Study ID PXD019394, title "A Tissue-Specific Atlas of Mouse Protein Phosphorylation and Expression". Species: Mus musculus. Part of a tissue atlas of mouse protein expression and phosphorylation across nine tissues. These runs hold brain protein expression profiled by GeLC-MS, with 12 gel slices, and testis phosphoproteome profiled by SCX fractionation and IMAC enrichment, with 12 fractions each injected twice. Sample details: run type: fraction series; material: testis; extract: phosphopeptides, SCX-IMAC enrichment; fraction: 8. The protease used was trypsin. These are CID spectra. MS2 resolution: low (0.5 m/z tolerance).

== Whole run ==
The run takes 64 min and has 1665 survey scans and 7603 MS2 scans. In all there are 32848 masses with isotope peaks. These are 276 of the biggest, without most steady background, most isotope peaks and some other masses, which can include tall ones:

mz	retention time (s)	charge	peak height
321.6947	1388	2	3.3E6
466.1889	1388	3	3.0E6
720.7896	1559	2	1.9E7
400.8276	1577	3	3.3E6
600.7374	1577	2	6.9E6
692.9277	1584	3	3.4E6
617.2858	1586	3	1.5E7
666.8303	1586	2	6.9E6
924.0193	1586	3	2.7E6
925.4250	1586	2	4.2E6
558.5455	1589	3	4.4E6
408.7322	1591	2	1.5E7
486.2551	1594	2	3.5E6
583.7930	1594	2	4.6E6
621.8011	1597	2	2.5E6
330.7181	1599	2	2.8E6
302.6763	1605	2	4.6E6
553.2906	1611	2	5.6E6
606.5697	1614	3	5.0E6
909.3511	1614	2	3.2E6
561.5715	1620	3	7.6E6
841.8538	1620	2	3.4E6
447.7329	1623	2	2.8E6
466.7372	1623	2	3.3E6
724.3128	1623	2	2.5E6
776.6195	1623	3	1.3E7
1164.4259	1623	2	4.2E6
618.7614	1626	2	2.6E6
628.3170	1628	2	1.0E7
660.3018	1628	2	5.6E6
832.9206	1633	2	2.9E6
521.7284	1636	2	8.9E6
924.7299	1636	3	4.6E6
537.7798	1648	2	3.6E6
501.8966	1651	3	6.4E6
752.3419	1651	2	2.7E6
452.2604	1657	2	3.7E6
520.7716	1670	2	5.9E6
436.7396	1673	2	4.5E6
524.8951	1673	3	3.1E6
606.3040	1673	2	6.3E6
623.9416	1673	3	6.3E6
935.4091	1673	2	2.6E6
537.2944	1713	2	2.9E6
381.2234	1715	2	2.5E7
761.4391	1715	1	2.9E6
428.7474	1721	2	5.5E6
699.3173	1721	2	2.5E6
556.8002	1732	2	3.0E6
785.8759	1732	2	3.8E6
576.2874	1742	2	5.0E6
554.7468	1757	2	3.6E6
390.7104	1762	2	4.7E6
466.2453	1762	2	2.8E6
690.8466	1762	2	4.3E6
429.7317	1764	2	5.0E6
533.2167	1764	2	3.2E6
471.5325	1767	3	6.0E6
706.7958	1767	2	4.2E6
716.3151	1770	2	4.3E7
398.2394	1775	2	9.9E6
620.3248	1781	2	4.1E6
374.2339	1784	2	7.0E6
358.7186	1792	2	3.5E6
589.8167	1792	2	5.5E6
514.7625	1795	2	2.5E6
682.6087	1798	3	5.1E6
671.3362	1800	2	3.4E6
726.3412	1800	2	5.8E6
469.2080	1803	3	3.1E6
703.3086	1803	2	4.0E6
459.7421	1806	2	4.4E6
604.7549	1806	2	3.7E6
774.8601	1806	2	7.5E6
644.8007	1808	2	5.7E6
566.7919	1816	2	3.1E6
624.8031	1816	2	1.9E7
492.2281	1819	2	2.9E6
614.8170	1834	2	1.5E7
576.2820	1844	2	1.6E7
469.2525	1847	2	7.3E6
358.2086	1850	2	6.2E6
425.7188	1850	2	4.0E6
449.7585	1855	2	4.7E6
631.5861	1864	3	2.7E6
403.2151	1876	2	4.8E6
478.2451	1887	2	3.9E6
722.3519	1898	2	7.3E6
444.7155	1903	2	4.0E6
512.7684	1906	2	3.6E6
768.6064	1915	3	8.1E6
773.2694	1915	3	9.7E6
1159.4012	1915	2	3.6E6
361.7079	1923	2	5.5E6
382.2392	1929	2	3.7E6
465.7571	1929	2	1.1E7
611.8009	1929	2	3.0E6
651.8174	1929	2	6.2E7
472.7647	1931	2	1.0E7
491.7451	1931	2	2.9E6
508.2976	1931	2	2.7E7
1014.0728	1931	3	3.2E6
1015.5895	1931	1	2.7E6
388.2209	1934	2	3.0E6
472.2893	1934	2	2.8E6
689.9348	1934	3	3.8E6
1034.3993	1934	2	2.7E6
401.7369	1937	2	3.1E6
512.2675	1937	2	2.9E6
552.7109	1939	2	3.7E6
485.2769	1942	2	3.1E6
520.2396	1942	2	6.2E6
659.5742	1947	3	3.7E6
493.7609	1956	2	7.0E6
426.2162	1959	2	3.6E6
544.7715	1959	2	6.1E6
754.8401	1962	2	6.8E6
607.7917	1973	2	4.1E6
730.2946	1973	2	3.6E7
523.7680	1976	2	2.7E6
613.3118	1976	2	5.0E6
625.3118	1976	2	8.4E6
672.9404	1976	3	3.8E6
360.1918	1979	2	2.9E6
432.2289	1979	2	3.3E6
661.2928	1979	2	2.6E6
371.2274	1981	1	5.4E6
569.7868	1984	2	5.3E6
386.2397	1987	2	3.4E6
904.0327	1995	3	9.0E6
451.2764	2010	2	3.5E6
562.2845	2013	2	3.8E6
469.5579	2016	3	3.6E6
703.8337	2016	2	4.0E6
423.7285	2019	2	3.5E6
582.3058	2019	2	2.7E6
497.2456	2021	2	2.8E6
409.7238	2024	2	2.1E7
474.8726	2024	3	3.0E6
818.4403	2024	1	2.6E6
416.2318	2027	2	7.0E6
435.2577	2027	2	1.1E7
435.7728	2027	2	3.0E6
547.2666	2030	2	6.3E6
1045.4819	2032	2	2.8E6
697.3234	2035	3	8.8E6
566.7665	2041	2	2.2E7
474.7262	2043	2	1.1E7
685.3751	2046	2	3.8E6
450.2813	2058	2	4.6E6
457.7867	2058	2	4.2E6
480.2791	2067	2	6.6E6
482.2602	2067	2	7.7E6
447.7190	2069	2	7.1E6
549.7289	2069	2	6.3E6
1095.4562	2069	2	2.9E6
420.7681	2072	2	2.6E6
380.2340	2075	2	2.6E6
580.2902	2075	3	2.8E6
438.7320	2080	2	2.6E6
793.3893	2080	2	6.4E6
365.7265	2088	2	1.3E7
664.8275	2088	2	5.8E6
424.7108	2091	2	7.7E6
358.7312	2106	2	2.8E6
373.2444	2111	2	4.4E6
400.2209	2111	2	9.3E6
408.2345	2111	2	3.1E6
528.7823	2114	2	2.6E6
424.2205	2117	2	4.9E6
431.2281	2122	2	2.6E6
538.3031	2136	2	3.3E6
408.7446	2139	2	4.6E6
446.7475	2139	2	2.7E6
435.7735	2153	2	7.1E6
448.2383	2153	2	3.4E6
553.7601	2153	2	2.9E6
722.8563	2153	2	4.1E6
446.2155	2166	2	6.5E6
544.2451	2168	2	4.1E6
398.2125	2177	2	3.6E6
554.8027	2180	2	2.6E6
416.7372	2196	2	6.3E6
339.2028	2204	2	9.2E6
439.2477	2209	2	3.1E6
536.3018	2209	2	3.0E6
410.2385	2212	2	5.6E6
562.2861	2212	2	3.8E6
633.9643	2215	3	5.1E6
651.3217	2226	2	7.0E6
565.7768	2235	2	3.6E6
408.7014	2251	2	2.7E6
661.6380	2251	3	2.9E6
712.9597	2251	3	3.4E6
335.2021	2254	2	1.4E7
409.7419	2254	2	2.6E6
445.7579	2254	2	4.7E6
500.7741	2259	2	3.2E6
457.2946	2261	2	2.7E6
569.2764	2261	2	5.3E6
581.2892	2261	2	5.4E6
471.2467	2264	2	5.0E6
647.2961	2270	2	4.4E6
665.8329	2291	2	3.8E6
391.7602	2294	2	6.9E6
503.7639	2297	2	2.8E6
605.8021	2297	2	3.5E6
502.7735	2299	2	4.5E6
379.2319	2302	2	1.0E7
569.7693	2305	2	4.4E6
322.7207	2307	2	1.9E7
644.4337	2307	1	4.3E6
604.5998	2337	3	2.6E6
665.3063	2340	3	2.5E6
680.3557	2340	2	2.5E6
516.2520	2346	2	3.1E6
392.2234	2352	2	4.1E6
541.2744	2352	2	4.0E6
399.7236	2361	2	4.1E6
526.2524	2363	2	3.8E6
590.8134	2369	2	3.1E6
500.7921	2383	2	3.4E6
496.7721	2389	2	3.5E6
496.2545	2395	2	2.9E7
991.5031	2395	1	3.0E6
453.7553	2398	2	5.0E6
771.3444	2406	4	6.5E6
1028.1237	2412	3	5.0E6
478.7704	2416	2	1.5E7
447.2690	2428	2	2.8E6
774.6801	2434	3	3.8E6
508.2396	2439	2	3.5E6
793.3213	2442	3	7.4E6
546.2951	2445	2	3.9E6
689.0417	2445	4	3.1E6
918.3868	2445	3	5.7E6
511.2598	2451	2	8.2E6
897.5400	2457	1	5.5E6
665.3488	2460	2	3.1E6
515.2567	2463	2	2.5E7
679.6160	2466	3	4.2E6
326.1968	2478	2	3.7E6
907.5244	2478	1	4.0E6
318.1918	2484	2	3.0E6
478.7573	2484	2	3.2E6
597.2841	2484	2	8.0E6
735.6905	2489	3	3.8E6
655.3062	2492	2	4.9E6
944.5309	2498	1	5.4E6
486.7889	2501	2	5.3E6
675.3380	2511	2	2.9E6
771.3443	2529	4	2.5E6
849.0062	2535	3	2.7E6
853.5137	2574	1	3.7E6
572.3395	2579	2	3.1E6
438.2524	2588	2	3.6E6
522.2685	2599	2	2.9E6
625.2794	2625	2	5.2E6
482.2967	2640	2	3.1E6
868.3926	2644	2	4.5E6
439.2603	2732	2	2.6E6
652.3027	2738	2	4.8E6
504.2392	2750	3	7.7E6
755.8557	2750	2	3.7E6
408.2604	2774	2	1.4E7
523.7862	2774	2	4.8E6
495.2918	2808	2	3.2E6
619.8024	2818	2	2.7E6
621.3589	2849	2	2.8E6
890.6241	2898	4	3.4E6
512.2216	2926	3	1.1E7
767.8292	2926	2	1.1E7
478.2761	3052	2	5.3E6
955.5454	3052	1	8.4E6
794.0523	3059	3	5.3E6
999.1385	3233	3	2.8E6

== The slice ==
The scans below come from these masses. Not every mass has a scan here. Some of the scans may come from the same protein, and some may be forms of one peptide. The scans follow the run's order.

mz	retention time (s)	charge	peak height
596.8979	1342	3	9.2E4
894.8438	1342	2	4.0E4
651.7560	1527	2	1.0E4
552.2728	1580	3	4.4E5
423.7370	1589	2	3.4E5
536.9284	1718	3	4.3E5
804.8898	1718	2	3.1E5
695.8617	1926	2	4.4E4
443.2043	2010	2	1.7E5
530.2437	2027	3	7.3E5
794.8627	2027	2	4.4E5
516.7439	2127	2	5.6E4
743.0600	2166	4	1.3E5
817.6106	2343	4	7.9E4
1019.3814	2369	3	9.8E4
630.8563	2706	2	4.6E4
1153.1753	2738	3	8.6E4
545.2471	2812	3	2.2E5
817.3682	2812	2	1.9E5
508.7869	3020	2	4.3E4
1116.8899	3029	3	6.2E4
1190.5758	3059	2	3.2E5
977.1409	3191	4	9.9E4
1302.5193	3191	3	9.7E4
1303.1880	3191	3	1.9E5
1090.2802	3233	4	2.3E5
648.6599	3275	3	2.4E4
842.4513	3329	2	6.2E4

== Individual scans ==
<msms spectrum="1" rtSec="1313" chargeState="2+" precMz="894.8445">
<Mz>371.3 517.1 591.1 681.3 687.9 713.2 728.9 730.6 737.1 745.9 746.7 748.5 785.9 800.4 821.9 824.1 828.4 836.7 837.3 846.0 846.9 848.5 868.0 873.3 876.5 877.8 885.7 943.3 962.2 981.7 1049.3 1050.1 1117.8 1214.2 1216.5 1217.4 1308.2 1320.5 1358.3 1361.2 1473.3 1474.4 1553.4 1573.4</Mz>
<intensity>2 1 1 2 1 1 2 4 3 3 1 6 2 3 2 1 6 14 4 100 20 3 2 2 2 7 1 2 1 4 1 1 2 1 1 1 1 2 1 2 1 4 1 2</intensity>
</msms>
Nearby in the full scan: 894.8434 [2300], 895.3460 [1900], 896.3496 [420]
Interpreted peaks:
y7 748.5
y15-H3PO4 2+ 745.9
b9-H3PO4 828.4
b10-H3PO4 943.3
b15-H3PO4 2+ 737.1
precursor-H3PO4 2+ 846.0
Best candidate: AEEGGES[Phospho]EGDASEKDAK, 0.90; else AEEGGESEGDAS[Phospho]EKDAK, 0.10
The site of the modification is ambiguous.

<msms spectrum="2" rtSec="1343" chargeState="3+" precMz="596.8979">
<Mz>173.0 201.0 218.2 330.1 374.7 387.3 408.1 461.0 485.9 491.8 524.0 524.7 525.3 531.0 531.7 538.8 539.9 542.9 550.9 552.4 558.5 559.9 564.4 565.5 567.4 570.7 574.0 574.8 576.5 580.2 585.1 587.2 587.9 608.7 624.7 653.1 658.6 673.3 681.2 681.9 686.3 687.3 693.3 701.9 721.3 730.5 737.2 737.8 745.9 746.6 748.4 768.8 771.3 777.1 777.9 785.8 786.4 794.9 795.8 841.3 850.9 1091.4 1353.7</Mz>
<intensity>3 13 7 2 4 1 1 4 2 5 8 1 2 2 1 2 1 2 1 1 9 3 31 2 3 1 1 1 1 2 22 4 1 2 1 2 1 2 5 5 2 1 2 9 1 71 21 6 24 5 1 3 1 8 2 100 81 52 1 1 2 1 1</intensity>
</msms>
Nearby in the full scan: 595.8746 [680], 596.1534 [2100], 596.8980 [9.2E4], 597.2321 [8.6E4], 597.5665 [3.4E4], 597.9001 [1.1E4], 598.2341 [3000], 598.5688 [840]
Interpreted peaks:
y2 +AK 218.2
y7 2+ 374.7
y11 2+ 608.7
y13 2+ +GE 701.9
y14 2+ +G 730.5
y15 2+ +E 794.9
b2 +AE 201.0
b15 2+ 786.4
y11-H3PO4 2+ 559.9
y13-H3PO4 2+ 653.1
y14-H3PO4 2+ 681.2
y15-H3PO4 2+ 745.9
b15-H3PO4 2+ 737.2
b15-H2O 2+ 777.1
a2 173.0
precursor-H3PO4 3+ 564.4
Best candidate: AEEGGES[Phospho]EGDASEKDAK, 0.98

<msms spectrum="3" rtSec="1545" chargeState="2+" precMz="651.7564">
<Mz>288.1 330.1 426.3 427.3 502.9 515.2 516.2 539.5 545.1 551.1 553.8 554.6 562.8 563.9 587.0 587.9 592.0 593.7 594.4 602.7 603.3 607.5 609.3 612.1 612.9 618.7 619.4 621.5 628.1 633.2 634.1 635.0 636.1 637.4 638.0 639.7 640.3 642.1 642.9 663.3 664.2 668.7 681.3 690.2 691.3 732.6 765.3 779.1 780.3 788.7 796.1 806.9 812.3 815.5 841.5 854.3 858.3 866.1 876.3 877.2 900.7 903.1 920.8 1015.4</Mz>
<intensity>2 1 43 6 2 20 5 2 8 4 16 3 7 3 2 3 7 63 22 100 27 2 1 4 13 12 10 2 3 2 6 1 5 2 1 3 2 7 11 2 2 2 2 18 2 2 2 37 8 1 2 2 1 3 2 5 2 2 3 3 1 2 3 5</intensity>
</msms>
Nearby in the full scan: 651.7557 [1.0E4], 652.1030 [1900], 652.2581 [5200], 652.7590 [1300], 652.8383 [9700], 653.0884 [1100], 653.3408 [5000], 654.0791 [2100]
Interpreted peaks:
y4 426.3
y6 +PS[Phospho] 690.2
y9 +ASS[Phospho] 1015.4
b5-H3PO4 515.2
b6-H3PO4 612.1
b7-H3PO4 779.1
b8-H3PO4 876.3
precursor-H3PO4 2+ 602.7
precursor-H2O 2+ 642.9
y4 isotope 427.3
b5-H3PO4 isotope 516.2
y6 isotope 691.3
b7-H3PO4 isotope 780.3
Best candidate: MRASS[Phospho]PS[Phospho]PPGR, 0.90; else MRAS[Phospho]SPS[Phospho]PPGR, 0.10
The site of the modification is ambiguous.

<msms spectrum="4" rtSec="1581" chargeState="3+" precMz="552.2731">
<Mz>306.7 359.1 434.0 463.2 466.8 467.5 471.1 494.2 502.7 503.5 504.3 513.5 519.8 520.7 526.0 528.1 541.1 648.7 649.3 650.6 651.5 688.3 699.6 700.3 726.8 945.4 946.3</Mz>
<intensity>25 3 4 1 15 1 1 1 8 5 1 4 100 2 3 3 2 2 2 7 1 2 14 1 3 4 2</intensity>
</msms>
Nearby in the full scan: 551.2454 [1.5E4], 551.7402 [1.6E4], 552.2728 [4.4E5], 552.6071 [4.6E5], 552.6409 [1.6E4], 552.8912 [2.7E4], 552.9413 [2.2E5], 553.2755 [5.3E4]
Interpreted peaks:
y3 +PSR 359.1
y5 2+ +PR 306.7
y13 2+ 699.6
y13 3+ 466.8
y13-H3PO4 2+ 650.6
b10-H3PO4 945.4
precursor-H3PO4 3+ 519.8
b10-H3PO4 isotope 946.3
Best candidate: [Acetyl]-SQPGPKPAAS[Phospho]PRPSR, 0.90

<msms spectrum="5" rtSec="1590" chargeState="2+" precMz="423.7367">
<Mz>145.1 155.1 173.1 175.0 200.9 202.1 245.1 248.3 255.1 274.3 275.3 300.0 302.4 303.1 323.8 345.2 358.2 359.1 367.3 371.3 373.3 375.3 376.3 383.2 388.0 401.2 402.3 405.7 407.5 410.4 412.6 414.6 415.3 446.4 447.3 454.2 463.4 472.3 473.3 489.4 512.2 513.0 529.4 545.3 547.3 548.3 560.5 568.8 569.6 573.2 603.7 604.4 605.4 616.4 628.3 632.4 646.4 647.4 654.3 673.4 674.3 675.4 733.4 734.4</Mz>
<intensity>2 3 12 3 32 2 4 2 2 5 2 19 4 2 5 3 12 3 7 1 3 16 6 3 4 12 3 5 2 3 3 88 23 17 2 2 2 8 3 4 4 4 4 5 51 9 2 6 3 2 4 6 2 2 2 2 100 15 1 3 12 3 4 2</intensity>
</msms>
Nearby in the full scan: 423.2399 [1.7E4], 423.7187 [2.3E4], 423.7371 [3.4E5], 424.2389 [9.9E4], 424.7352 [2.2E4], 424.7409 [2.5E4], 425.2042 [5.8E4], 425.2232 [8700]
Interpreted peaks:
y1 +R 175.0
y3 +TV 375.3
y4 +A 446.4
y5 +T 547.3
y6 +V 646.4
b2 +AE 200.9
b3 +V 300.0
b4 +T 401.2
b5 +A 472.3
y3-NH3 358.2
y5-H2O 529.4
b4-H2O 383.2
a2 173.1
precursor-H2O 2+ 414.6
y3-NH3 isotope 359.1
y3 isotope 376.3
b4 isotope 402.3
y4 isotope 447.3
b5 isotope 473.3
y5 isotope 548.3
y6 isotope 647.4
Best candidate: AEVTATVR, 0.99

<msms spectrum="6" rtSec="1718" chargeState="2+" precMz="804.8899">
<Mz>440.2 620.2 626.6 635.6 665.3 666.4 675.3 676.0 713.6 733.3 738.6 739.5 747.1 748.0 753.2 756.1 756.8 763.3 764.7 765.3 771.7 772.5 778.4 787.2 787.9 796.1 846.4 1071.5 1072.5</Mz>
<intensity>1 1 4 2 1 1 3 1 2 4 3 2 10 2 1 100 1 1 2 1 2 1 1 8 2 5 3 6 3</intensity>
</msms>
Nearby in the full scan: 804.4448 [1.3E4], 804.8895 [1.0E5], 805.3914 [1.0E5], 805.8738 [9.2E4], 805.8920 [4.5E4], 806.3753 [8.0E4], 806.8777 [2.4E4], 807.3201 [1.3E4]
Interpreted peaks:
y7 733.3
y8 +L 846.4
y10 +PK 1071.5
y12-H3PO4 2+ 635.6
y12-H2O 2+ 675.3
b4-H3PO4 440.2
b6-H3PO4 665.3
b7-H3PO4 778.4
precursor-H3PO4 2+ 756.1
y10 isotope 1072.5
Best candidate: LQES[Phospho]PKLSQANGTR, 0.90

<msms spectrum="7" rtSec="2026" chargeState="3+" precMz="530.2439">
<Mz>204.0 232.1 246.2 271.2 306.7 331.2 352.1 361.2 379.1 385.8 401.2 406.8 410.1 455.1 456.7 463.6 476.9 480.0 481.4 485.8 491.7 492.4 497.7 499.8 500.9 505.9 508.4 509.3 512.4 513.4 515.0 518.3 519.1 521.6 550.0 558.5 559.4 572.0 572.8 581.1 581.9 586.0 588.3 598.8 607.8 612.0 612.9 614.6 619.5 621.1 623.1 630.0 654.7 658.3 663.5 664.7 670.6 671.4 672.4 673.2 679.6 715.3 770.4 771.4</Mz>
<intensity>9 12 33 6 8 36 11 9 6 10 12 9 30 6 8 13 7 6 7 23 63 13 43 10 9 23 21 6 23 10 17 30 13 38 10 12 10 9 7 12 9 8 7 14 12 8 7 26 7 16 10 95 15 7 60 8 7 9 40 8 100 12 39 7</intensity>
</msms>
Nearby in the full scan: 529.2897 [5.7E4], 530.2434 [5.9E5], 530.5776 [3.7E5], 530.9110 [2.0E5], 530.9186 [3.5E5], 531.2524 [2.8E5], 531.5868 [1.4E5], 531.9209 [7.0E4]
Interpreted peaks:
y2 +VK 246.2
y7 770.4
y7 2+ 385.8
y11 2+ 630.0
y12 2+ +V 679.6
y13 2+ +A 715.3
b2 +C[Carbamidomethyl]A 232.1
b3 +V 331.2
b11 2+ 607.8
b12 2+ +E 672.4
b7-H3PO4 2+ 361.2
b12-H2O 2+ 663.5
a2 204.0
y11-H3PO4 2+ or y10 2+ 581.1
precursor-H3PO4 3+ 497.7
y7 isotope 771.4
Best candidate: C[Carbamidomethyl]AVPHSS[Phospho]PNLAEVK, 0.70; else C[Carbamidomethyl]AVPHS[Phospho]SPNLAEVK, 0.25
The site of the modification is ambiguous.

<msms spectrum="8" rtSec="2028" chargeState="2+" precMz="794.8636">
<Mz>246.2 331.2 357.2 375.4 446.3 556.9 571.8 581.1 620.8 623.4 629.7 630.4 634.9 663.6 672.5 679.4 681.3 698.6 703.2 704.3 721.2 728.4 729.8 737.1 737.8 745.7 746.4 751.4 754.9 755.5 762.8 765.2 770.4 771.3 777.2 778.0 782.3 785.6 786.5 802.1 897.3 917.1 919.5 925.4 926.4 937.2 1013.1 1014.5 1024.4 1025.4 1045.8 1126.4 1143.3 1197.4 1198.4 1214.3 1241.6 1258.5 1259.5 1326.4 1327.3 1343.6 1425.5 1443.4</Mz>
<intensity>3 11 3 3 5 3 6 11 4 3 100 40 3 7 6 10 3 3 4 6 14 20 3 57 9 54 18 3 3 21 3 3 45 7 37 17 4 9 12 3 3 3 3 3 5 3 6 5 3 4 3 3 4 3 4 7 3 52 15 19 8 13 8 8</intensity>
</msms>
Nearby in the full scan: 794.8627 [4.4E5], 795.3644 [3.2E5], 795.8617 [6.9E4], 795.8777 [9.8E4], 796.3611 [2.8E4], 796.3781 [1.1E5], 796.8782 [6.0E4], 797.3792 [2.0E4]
Interpreted peaks:
y2 +VK 246.2
y3 +E 375.4
y4 +A 446.3
y7 +PNL 770.4
y9 +SS[Phospho] 1024.4
y11 +PH 1258.5
y11 2+ 629.7
y12 2+ +V 679.4
b3 +C[Carbamidomethyl]AV 331.2
b11 1214.3
b12 +E 1343.6
y3-H2O 357.2
y8-H2O 919.5
y9-H3PO4 926.4
y11-NH3 1241.6
b7-H3PO4 721.2
b10-NH3 1126.4
b11-NH3 1197.4
b12-NH3 1326.4
b12-H3PO4 2+ 623.4
b13-NH3 1425.5
y10 2+ or y11-H3PO4 2+ 581.1
precursor-H3PO4 2+ 745.7
precursor-H2O 2+ 785.6
y7 isotope 771.3
y11 isotope 1259.5
b12-NH3 isotope 1327.3
Best candidate: C[Carbamidomethyl]AVPHSS[Phospho]PNLAEVK, 0.98

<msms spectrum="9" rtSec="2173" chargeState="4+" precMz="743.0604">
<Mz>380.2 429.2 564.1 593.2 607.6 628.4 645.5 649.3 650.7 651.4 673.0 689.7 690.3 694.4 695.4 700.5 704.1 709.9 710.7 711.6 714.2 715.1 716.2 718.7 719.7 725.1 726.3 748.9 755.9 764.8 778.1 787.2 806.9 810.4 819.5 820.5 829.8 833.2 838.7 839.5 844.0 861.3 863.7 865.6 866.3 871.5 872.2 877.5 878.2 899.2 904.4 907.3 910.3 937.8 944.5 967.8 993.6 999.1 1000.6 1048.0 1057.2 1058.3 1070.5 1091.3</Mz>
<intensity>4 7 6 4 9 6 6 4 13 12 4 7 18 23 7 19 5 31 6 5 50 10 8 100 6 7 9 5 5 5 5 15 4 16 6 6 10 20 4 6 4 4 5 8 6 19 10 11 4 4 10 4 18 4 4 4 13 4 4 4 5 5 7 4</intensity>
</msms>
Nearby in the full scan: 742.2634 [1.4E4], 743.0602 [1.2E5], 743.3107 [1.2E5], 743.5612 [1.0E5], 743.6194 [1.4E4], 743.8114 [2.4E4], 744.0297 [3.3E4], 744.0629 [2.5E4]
Interpreted peaks:
y6 690.3
y10 2+ 607.6
y11 2+ +S 650.7
y12 2+ +V 700.5
y13 2+ +E 764.8
y21 3+ 787.2
b6 726.3
b18 2+ 1000.6
y7-H3PO4 2+ 380.2
b6-H3PO4 628.4
b16-H3PO4 2+ or y14 2+ 829.8
y24 3+ or a8 910.3
precursor-H3PO4 4+ 718.7
Best candidate: LQDS[Phospho]SDPDTGSEEEVSSRLS[Phospho]PPHSPR, 0.45; else LQDSS[Phospho]DPDTGSEEEVSSRLS[Phospho]PPHSPR, 0.40; else another sequence or form, 0.15
The site of the modification is ambiguous.

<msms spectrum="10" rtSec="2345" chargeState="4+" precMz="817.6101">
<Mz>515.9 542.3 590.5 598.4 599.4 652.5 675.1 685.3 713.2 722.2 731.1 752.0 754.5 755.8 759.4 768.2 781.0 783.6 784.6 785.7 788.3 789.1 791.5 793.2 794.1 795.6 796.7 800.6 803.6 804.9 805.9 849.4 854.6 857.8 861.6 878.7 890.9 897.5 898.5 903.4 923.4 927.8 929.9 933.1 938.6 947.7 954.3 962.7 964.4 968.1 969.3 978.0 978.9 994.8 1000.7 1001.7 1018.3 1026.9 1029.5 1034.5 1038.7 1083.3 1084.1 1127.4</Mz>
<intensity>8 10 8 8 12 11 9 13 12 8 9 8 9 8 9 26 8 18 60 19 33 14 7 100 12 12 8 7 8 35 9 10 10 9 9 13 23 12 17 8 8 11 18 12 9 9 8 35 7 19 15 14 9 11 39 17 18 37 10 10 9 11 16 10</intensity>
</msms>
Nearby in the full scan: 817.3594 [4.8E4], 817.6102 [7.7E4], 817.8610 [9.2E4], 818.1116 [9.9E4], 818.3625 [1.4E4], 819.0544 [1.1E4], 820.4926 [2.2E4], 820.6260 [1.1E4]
Interpreted peaks:
y15 2+ 903.4
y17 2+ +C[Carbamidomethyl]S 1026.9
y25 3+ 962.7
y26 3+ +N 1000.7
b6 598.4
b15 2+ 781.0
y14-H3PO4 2+ 804.9
b14-H2O 2+ 722.2
b16-H2O 2+ 800.6
precursor-H3PO4 4+ 793.2
Best candidate: GPLNSESSNQSLC[Carbamidomethyl]SVGS[Phospho]LSDKEVET[Phospho]PEKK picked at isotope +1, 0.50; else GPLNSESSNQSLC[Carbamidomethyl]SVGSLS[Phospho]DKEVET[Phospho]PEKK picked at isotope +1, 0.20; else GPLNSESSNQSLC[Carbamidomethyl]SVGS[Phospho]LS[Phospho]DKEVETPEKK picked at isotope +1, 0.10; else another sequence or form, 0.20
The site of the modification is ambiguous.

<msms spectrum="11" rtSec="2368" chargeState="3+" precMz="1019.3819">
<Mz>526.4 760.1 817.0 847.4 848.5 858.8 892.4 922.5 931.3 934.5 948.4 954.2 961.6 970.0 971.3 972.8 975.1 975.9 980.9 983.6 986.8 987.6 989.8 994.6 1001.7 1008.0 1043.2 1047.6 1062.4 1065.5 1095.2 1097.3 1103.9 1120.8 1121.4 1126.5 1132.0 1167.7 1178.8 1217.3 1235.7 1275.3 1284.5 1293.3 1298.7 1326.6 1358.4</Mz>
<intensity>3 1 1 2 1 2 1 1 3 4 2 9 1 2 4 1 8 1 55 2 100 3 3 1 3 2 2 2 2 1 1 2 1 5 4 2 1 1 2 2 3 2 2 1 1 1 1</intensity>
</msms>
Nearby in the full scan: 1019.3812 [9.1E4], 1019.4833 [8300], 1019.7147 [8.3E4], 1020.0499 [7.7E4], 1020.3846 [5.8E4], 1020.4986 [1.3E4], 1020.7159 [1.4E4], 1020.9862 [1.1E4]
Interpreted peaks:
y4 526.4
y8 934.5
y18 2+ 1121.4
y19 2+ +D 1178.8
y20 2+ +N 1235.7
b7-H2O 954.2
b20-H3PO4 2+ 1217.3
precursor-H3PO4 3+ 986.8
Best candidate: S[Phospho]HS[Phospho]DNDRPNC[Carbamidomethyl]SWNTQYSSAYYTSR, 0.70; else S[Phospho]HSDNDRPNC[Carbamidomethyl]S[Phospho]WNTQYSSAYYTSR, 0.20; else SHS[Phospho]DNDRPNC[Carbamidomethyl]S[Phospho]WNTQYSSAYYTSR, 0.05
The site of the modification is ambiguous.

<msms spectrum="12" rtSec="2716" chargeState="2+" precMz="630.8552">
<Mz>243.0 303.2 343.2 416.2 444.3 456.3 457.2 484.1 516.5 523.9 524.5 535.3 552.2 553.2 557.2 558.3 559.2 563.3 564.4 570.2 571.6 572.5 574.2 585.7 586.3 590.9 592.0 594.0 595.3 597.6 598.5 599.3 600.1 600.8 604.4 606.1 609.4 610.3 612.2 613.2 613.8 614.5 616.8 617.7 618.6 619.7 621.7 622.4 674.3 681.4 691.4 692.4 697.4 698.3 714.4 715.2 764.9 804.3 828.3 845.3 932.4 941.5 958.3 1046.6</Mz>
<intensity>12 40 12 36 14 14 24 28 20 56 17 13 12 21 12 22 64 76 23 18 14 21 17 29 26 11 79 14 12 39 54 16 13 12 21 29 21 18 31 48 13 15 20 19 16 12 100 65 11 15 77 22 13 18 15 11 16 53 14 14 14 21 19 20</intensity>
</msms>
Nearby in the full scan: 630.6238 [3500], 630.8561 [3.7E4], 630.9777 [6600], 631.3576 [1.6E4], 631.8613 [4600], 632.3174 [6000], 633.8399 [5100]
Interpreted peaks:
y2 +QR 303.2
y3 +L 416.2
y4 +F 563.3
y5 +Q 691.4
y6 +L 804.3
y7 +Q 932.4
y8 +N 1046.6
y8 2+ 523.9
b4 457.2
b6 +LQ 698.3
b7 +F 845.3
y5-NH3 674.3
b5-H2O 552.2
b8-NH3 941.5
precursor-H2O 2+ 621.7
y4 isotope 564.4
y5 isotope 692.4
Best candidate: LTNQLQFLQR, 0.99

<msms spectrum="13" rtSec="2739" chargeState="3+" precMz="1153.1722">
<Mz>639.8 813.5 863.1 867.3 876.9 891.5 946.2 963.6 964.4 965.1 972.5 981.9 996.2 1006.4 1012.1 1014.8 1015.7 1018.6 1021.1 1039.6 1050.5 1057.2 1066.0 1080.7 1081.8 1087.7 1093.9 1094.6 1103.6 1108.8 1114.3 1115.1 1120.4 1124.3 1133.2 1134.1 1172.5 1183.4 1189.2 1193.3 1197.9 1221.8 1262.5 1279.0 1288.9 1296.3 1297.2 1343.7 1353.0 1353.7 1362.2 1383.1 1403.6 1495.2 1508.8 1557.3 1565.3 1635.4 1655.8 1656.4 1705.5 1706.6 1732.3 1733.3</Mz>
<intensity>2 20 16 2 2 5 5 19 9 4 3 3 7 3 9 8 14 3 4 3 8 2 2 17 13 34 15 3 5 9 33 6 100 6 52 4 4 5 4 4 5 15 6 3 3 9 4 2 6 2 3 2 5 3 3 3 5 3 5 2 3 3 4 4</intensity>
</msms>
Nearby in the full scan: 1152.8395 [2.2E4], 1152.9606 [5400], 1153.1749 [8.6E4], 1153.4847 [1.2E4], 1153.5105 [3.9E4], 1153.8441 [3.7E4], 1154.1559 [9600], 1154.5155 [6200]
Interpreted peaks:
y8 891.5
y9 +D 1006.4
y15 2+ 813.5
y16 2+ +V 863.1
y21 2+ 1133.2
y27-H2O 3+ 1015.7
precursor-H3PO4 3+ 1120.4
Best candidate: LNS[Phospho]QES[Phospho]DEEPQISDVPHISKGDMAAQITTR picked at isotope +1, 0.70; else LN[Deamidated]S[Phospho]QES[Phospho]DEEPQISDVPHISKGDMAAQITTR, 0.10; else another sequence or form, 0.20
The 1 Da shift has two readings: isotope or deamidation.

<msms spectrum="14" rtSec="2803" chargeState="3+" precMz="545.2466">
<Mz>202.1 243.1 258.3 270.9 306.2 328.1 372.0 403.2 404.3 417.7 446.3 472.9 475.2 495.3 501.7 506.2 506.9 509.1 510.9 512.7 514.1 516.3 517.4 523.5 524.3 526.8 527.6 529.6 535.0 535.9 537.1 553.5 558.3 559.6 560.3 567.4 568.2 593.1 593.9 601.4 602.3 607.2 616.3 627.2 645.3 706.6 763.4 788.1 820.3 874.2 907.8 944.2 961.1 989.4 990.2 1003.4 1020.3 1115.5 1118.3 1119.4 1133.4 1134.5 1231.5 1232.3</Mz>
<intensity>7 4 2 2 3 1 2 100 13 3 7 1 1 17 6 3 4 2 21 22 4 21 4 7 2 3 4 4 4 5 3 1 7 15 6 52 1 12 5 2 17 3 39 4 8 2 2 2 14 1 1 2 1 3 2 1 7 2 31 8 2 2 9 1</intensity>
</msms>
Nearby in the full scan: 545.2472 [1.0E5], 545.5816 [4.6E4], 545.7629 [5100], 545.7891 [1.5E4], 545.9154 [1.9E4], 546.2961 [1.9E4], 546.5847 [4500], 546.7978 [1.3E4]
Interpreted peaks:
y2 +MR 306.2
y3 +P 403.2
y3 2+ 202.1
y4 +I 516.3
y5 +E 645.3
b8 989.4
b8 2+ 495.3
b9 +E 1118.3
b9 2+ 559.6
b10 +I 1231.5
b10 2+ 616.3
b8-H3PO4 2+ 446.3
b9-H3PO4 2+ 510.9
b10-H3PO4 2+ 567.4
y3 isotope 404.3
y4 isotope 517.4
b9 isotope 1119.4
b10 isotope 1232.3
Best candidate: LLHLDS[Phospho]DDEIPMR, 0.99

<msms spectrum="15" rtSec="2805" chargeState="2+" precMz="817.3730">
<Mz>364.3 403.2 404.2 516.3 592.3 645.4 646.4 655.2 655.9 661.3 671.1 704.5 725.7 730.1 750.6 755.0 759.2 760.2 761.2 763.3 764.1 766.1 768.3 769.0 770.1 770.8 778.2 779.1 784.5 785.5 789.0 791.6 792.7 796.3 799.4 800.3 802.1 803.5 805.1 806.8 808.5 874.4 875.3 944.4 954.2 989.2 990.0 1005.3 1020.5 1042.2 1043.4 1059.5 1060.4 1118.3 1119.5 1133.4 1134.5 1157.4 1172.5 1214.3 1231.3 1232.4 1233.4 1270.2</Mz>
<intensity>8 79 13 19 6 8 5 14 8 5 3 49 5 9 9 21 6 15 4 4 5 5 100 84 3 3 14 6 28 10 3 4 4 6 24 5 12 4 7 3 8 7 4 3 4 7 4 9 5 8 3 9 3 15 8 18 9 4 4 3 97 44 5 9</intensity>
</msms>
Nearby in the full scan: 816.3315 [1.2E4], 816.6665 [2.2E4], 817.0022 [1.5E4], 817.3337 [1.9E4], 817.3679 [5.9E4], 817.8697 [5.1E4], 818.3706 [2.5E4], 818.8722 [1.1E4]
The same neutral mass as scan 14, in a different charge state and at about the same time. Recurring here: that scan's b8, b9, b10, y3, y4 and y5.
Interpreted peaks:
y3 +PMR 403.2
y4 +I 516.3
y5 +E 645.4
y6 +D 760.2
y8 +S[Phospho]D 1042.2
y9 +D 1157.4
y10 +L 1270.2
y11 2+ +H 704.5
b3 +LLH 364.3
b5 +LD 592.3
b6 +S[Phospho] 759.2
b7 +D 874.4
b8 +D 989.2
b9 +E 1118.3
b10 +I 1231.3
b12 2+ +PM 730.1
y8-H3PO4 944.4
y9-H3PO4 1059.5
y10-H3PO4 1172.5
y11-H3PO4 2+ 655.2
b6-H3PO4 661.3
b9-H3PO4 1020.5
b10-H3PO4 1133.4
precursor-H3PO4 2+ 768.3
y3 isotope 404.2
y6 isotope 761.2
b8 isotope 990.0
y8 isotope 1043.4
y9-H3PO4 isotope 1060.4
b9 isotope 1119.5
b10-H3PO4 isotope 1134.5
b10 isotope 1232.4
Best candidate: LLHLDS[Phospho]DDEIPMR, 0.90

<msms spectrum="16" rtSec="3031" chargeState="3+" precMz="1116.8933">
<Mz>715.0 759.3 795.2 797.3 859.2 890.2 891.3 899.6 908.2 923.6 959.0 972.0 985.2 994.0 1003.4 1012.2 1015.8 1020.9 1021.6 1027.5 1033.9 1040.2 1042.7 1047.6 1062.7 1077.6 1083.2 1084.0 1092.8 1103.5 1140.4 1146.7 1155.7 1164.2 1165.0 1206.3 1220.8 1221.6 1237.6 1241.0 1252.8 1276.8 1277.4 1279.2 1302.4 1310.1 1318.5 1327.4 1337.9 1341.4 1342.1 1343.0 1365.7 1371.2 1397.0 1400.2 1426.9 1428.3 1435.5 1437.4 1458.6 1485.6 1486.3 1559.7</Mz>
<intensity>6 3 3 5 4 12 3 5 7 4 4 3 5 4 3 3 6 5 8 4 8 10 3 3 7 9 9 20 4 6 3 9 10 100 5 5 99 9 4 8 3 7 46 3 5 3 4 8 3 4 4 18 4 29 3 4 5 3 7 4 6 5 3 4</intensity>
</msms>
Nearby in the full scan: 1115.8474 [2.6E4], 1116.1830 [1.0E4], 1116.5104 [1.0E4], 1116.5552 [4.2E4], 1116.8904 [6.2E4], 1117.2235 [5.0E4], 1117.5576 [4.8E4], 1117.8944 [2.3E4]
Interpreted peaks:
y9 1047.6
y22 2+ 1164.2
y23 2+ +L 1220.8
y24 2+ +I 1277.4
y25 2+ +M 1343.0
y26 2+ +G 1371.2
y27 2+ +Q 1435.5
y29 3+ +FT 1040.2
y30 3+ +E 1083.2
b7 795.2
b9 +IL 1021.6
b12 +PTV 1318.5
Best candidate: TEFTQGMILPTVNGESVDPVGQPALKTETC[Carbamidomethyl]K picked at isotope +1, 0.85; else another sequence or form, 0.15

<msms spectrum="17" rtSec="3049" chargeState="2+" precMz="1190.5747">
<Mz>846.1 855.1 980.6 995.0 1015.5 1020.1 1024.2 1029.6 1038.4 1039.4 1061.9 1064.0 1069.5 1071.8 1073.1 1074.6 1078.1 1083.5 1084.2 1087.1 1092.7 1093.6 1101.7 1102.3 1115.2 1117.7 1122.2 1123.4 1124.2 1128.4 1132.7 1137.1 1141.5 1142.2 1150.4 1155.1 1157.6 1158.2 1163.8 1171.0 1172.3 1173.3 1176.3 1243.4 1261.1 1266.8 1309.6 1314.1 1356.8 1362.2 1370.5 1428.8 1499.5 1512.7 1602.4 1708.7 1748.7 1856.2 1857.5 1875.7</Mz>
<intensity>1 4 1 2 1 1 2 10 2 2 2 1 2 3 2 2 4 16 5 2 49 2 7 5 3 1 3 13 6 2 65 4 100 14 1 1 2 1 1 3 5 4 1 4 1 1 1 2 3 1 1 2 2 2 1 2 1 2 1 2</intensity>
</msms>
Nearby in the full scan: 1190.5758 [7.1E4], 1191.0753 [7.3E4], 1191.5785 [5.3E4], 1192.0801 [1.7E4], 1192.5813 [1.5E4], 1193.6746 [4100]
Interpreted peaks:
y12 1243.4
y13 +L 1356.8
y16 +PVR 1708.7
y16 2+ 855.1
y17 +S[Phospho] 1875.7
y18 2+ +I 995.0
b8 1024.2
y11-H2O 1128.4
y19-H3PO4 2+ 1029.6
y20-H3PO4 2+ 1073.1
b9-H3PO4 1039.4
precursor-H3PO4 2+ 1141.5
Best candidate: HSS[Phospho]IS[Phospho]PVRLPLNSSLGAELSR, 0.65; else HS[Phospho]SIS[Phospho]PVRLPLNSSLGAELSR, 0.25; else another sequence or form, 0.10
The site of the modification is ambiguous.

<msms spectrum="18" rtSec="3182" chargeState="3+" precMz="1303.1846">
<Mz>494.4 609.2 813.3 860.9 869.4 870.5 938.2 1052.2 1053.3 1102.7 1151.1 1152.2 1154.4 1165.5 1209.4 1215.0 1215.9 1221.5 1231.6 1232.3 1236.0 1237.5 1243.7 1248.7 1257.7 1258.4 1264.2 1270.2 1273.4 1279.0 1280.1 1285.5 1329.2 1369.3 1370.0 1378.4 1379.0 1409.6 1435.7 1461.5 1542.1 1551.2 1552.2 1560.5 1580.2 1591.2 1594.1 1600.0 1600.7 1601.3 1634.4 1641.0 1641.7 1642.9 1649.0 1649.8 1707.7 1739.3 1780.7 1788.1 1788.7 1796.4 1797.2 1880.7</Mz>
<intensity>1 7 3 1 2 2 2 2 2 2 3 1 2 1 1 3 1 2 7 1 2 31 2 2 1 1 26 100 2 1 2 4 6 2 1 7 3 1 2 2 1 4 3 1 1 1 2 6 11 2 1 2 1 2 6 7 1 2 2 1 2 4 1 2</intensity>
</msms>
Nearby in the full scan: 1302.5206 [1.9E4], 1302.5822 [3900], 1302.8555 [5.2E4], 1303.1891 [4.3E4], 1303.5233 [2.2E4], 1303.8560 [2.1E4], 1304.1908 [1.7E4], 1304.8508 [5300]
Interpreted peaks:
y21 2+ 1285.5
y23 2+ +GE 1379.0
y29 2+ 1788.7
b5 609.2
b7 +PY 869.4
b31 2+ 1880.7
y10-NH3 1231.6
y27-H3PO4 2+ 1600.7
b21-NH3 2+ 1264.2
b30-H3PO4 2+ 1796.4
b31-H3PO4 3+ 1221.5
precursor-H3PO4 3+ 1270.2
Best candidate: SKDYDPYS[Phospho]DGETC[Carbamidomethyl]SQGS[Phospho]EDN[Deamidated]FDKELQQYIQAK picked at isotope +1, 0.50; else SKDYDPYS[Phospho]DGETC[Carbamidomethyl]SQ[Deamidated]GS[Phospho]EDNFDKELQQYIQAK picked at isotope +1, 0.20; else SKDYDPYS[Phospho]DGETC[Carbamidomethyl]S[Phospho]QGSEDNFDKELQQYIQAK picked at isotope +2, 0.10; else SKDYDPYS[Phospho]DGETC[Carbamidomethyl]SQGS[Phospho]EDNFDKELQQYIQAK picked at isotope +2, 0.05; else another sequence or form, 0.15

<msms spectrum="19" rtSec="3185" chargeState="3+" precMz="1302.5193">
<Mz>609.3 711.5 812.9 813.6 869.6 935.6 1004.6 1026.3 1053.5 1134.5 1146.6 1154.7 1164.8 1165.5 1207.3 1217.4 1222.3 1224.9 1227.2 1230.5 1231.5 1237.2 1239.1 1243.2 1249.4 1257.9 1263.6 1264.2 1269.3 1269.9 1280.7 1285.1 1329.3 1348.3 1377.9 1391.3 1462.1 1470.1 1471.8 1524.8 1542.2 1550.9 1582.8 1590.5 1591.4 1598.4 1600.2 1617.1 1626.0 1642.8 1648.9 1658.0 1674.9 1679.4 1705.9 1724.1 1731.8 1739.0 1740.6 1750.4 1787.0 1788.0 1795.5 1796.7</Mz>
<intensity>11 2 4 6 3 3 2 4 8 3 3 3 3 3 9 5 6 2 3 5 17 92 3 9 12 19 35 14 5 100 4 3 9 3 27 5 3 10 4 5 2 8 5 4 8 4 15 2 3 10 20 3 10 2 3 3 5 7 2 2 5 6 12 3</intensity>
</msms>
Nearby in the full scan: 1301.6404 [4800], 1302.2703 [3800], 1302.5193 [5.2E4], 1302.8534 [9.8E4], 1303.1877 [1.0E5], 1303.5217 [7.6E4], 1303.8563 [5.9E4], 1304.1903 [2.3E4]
Interpreted peaks:
y13 2+ 812.9
y19 2+ 1154.7
y21 2+ +TC[Carbamidomethyl] 1285.1
y23 2+ +GE 1377.9
y27 2+ 1648.9
b5 609.3
b13 1598.4
b27 2+ 1642.8
b28 2+ +Y 1724.1
y25-H3PO4 2+ 1470.1
y27-H3PO4 2+ 1600.2
b9-H3PO4 1053.5
b22-H3PO4 2+ 1280.7
b28-H3PO4 2+ 1674.9
b29-H3PO4 2+ 1731.8
y23-H3PO4 2+ or b22 2+ 1329.3
b15-H2O or b30-H3PO4 2+ 1795.5
precursor-H3PO4 3+ 1269.9
Best candidate: SKDYDPYS[Phospho]DGETC[Carbamidomethyl]SQGS[Phospho]EDNFDKELQQYIQAK, 0.45; else SKDYDPYS[Phospho]DGETC[Carbamidomethyl]S[Phospho]QGSEDNFDKELQQYIQAK, 0.30; else SKDYDPYS[Phospho]DGET[Phospho]C[Carbamidomethyl]SQGSEDNFDKELQQYIQAK, 0.05; else another sequence or form, 0.20
The site of the modification is ambiguous.

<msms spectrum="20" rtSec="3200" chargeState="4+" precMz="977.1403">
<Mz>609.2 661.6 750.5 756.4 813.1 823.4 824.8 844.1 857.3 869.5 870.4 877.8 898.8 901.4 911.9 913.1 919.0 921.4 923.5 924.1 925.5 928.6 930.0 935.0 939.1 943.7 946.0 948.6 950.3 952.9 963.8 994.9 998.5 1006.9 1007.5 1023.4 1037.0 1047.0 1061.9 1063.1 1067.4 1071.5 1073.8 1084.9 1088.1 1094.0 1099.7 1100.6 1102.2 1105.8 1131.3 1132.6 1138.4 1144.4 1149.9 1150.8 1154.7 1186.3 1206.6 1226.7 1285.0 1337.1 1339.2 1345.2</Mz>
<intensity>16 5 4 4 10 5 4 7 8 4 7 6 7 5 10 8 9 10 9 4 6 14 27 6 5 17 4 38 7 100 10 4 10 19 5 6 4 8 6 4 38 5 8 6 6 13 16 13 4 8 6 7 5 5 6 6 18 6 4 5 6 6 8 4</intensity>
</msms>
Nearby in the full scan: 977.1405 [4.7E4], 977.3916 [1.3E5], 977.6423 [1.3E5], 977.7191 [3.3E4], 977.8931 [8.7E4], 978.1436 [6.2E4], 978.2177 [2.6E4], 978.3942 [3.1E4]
Interpreted peaks:
y6 750.5
y13 2+ 813.1
y17 2+ 1006.9
y19 2+ +S[Phospho]Q 1154.7
y21 2+ +TC[Carbamidomethyl] 1285.0
b5 609.2
b7 +PY 869.5
y17-NH3 2+ or y17-H2O 2+ 998.5
y26 3+ or y27-H3PO4 3+ 1067.4
precursor-H3PO4 4+ 952.9
Best candidate: SKDYDPYS[Phospho]DGETC[Carbamidomethyl]S[Phospho]QGSEDNFDKELQQYIQAK, 0.20; else SKDYDPYS[Phospho]DGETC[Carbamidomethyl]SQGS[Phospho]EDNFDKELQQYIQAK, 0.20; else SKDYDPYSDGET[Phospho]C[Carbamidomethyl]S[Phospho]QGSEDNFDKELQQYIQAK, 0.05; else SKDYDPYSDGET[Phospho]C[Carbamidomethyl]SQGS[Phospho]EDNFDKELQQYIQAK, 0.05; else another sequence or form, 0.50
The site of the modification is ambiguous.

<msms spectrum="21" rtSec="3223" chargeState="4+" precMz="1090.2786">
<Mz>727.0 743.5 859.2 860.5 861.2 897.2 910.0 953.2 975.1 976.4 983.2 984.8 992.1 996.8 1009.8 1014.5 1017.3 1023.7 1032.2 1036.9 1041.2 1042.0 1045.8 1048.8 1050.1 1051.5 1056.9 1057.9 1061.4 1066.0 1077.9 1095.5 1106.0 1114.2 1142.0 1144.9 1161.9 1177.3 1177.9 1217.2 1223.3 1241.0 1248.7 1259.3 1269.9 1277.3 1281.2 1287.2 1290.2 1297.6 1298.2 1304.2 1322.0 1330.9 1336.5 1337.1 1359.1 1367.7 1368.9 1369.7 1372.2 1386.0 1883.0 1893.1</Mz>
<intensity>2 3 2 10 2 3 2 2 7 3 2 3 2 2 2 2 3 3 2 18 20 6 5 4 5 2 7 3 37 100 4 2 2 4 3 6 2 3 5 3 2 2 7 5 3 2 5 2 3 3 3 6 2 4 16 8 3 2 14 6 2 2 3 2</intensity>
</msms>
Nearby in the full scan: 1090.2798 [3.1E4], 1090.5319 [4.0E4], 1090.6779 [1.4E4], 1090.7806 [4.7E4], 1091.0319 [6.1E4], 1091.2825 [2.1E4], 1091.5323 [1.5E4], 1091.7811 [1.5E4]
Interpreted peaks: -
Best candidate: no reliable match

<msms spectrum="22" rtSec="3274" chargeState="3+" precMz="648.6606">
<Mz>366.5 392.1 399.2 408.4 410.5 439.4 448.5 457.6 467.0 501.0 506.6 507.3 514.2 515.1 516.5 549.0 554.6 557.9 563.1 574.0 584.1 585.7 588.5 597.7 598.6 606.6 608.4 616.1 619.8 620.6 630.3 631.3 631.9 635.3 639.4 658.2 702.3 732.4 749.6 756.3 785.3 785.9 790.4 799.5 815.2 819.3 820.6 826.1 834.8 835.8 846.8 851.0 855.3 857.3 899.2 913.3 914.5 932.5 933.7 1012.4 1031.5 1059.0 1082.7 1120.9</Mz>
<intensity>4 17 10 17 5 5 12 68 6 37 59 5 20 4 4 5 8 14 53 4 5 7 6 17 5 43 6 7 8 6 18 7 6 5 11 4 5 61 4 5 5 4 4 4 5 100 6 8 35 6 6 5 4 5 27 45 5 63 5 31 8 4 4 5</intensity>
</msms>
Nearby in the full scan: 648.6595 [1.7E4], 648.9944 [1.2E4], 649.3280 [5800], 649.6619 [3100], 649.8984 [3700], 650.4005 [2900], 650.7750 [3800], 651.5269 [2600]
Interpreted peaks:
y5 635.3
y6 +P 732.4
y7 +S 819.3
y8 +I 932.5
y9 +V 1031.5
y11 2+ +LA 608.4
b8 913.3
b9 +V 1012.4
b9 2+ 506.6
b10 2+ +I 563.1
b14 2+ 785.3
b15 2+ +V 834.8
b16 2+ +E 899.2
b8-H3PO4 2+ 408.4
b10-H3PO4 2+ 514.2
b11-H3PO4 2+ 557.9
b11-H2O 2+ 597.7
b15-H3PO4 2+ 785.9
b15-H2O 2+ 826.1
b8-H2O 2+ or b8-NH3 2+ 448.5
b8 2+ or b9-H3PO4 2+ 457.6
b11 2+ or b12-H3PO4 2+ 606.6
Best candidate: RAS[Phospho]SC[Carbamidomethyl]SLAVISPFLVEK, 0.35; else RASSC[Carbamidomethyl]S[Phospho]LAVISPFLVEK, 0.35; else RASS[Phospho]C[Carbamidomethyl]SLAVISPFLVEK, 0.25
The site of the modification is ambiguous.

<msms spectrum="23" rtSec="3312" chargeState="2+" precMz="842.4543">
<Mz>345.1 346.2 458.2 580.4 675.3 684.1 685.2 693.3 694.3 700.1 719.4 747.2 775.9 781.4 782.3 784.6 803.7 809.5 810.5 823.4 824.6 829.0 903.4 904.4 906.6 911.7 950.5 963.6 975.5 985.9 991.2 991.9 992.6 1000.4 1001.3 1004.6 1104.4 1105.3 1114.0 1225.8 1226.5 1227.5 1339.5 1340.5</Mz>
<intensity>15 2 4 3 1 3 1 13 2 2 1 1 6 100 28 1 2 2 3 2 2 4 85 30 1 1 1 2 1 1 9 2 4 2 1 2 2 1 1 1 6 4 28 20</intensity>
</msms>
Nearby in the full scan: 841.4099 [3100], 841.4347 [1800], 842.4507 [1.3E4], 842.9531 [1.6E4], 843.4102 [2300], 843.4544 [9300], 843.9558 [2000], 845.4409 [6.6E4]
Interpreted peaks:
y4 345.1
y5 +L 458.2
y7 +PE 684.1
y8 +P 781.4
y10 +PL 991.2
y11 +L 1104.4
b5 580.4
b6 +L 693.3
b8 +PL 903.4
b9 +P 1000.4
b11 +PE 1226.5
b12 +L 1339.5
b15 2+ +PGG 775.9
y7 isotope 685.2
b6 isotope 694.3
y8 isotope 782.3
b8 isotope 904.4
b9 isotope 1001.3
y11 isotope 1105.3
b11 isotope 1227.5
b12 isotope 1340.5
Best candidate: HLLTDLPLPPELPGGD, 0.99

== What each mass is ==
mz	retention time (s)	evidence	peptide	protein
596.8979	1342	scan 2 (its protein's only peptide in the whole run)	AEEGGES[Phospho]EGDASEKDAK	Htatsf1 (rests on one peptide)
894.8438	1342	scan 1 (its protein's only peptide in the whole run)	AEEGGES[Phospho]EGDASEKDAK (site uncertain)	Htatsf1 (rests on one peptide)
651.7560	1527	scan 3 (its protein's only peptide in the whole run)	MRASS[Phospho]PS[Phospho]PPGR (site uncertain)	Ezhip (rests on one peptide)
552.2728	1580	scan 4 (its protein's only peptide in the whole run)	[Acetyl]-SQPGPKPAAS[Phospho]PRPSR	Cast (rests on one peptide)
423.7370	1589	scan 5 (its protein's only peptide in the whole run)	AEVTATVR	Tcam1 (rests on one peptide)
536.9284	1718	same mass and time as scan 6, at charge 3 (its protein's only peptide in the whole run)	LQES[Phospho]PKLSQANGTR	Llgl1 (rests on one peptide)
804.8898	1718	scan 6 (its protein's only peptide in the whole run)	LQES[Phospho]PKLSQANGTR	Llgl1 (rests on one peptide)
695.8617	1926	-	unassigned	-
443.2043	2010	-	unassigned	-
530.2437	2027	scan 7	C[Carbamidomethyl]AVPHSS[Phospho]PNLAEVK (site uncertain)	Hdac6
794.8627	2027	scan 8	C[Carbamidomethyl]AVPHSS[Phospho]PNLAEVK	Hdac6
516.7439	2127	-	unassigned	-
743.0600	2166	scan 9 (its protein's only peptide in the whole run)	LQDS[Phospho]SDPDTGSEEEVSSRLS[Phospho]PPHSPR (site uncertain)	Arhgef2 (rests on one peptide)
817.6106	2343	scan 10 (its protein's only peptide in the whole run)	GPLNSESSNQSLC[Carbamidomethyl]SVGS[Phospho]LSDKEVET[Phospho]PEKK picked at isotope +1 (only a guess)	Tlk2 (or a close relative), if the peptide is right (rests on one peptide)
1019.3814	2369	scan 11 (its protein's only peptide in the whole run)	S[Phospho]HS[Phospho]DNDRPNC[Carbamidomethyl]SWNTQYSSAYYTSR (site uncertain)	Srsf10 (rests on one peptide)
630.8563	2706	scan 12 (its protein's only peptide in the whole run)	LTNQLQFLQR	Brdt (rests on one peptide)
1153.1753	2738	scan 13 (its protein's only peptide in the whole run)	LNS[Phospho]QES[Phospho]DEEPQISDVPHISKGDMAAQITTR picked at isotope +1 (uncertain)	Macf1, if the peptide is right (rests on one peptide)
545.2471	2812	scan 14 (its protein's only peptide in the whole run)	LLHLDS[Phospho]DDEIPMR	Cspp1 (rests on one peptide)
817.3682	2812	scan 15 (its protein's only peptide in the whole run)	LLHLDS[Phospho]DDEIPMR	Cspp1 (rests on one peptide)
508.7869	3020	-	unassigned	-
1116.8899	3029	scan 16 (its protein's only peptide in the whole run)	TEFTQGMILPTVNGESVDPVGQPALKTETC[Carbamidomethyl]K picked at isotope +1	Ahsa1 (rests on one peptide)
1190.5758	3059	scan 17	HSS[Phospho]IS[Phospho]PVRLPLNSSLGAELSR (site uncertain)	Cdk12
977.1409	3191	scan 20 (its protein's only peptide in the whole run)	SKDYDPYS[Phospho]DGETC[Carbamidomethyl]S[Phospho]QGSEDNFDKELQQYIQAK (only a guess)	Zc3h8, if the peptide is right (rests on one peptide)
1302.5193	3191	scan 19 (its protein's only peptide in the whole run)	SKDYDPYS[Phospho]DGETC[Carbamidomethyl]SQGS[Phospho]EDNFDKELQQYIQAK (only a guess)	Zc3h8, if the peptide is right (rests on one peptide)
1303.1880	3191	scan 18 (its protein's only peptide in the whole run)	SKDYDPYS[Phospho]DGETC[Carbamidomethyl]SQGS[Phospho]EDN[Deamidated]FDKELQQYIQAK picked at isotope +1 (modification uncertain)	Zc3h8 (rests on one peptide)
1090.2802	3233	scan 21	unassigned	-
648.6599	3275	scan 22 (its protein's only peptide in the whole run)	RAS[Phospho]SC[Carbamidomethyl]SLAVISPFLVEK (site uncertain)	Ripk2 (rests on one peptide)
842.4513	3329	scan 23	HLLTDLPLPPELPGGD	Cdk12

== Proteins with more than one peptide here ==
- Scans 17 and 23: 2 peptides of Cyclin-dependent kinase 12 (Cdk12, Q14AX6). These scans cover residues 380-400 and 660-675 of its 1484 residues.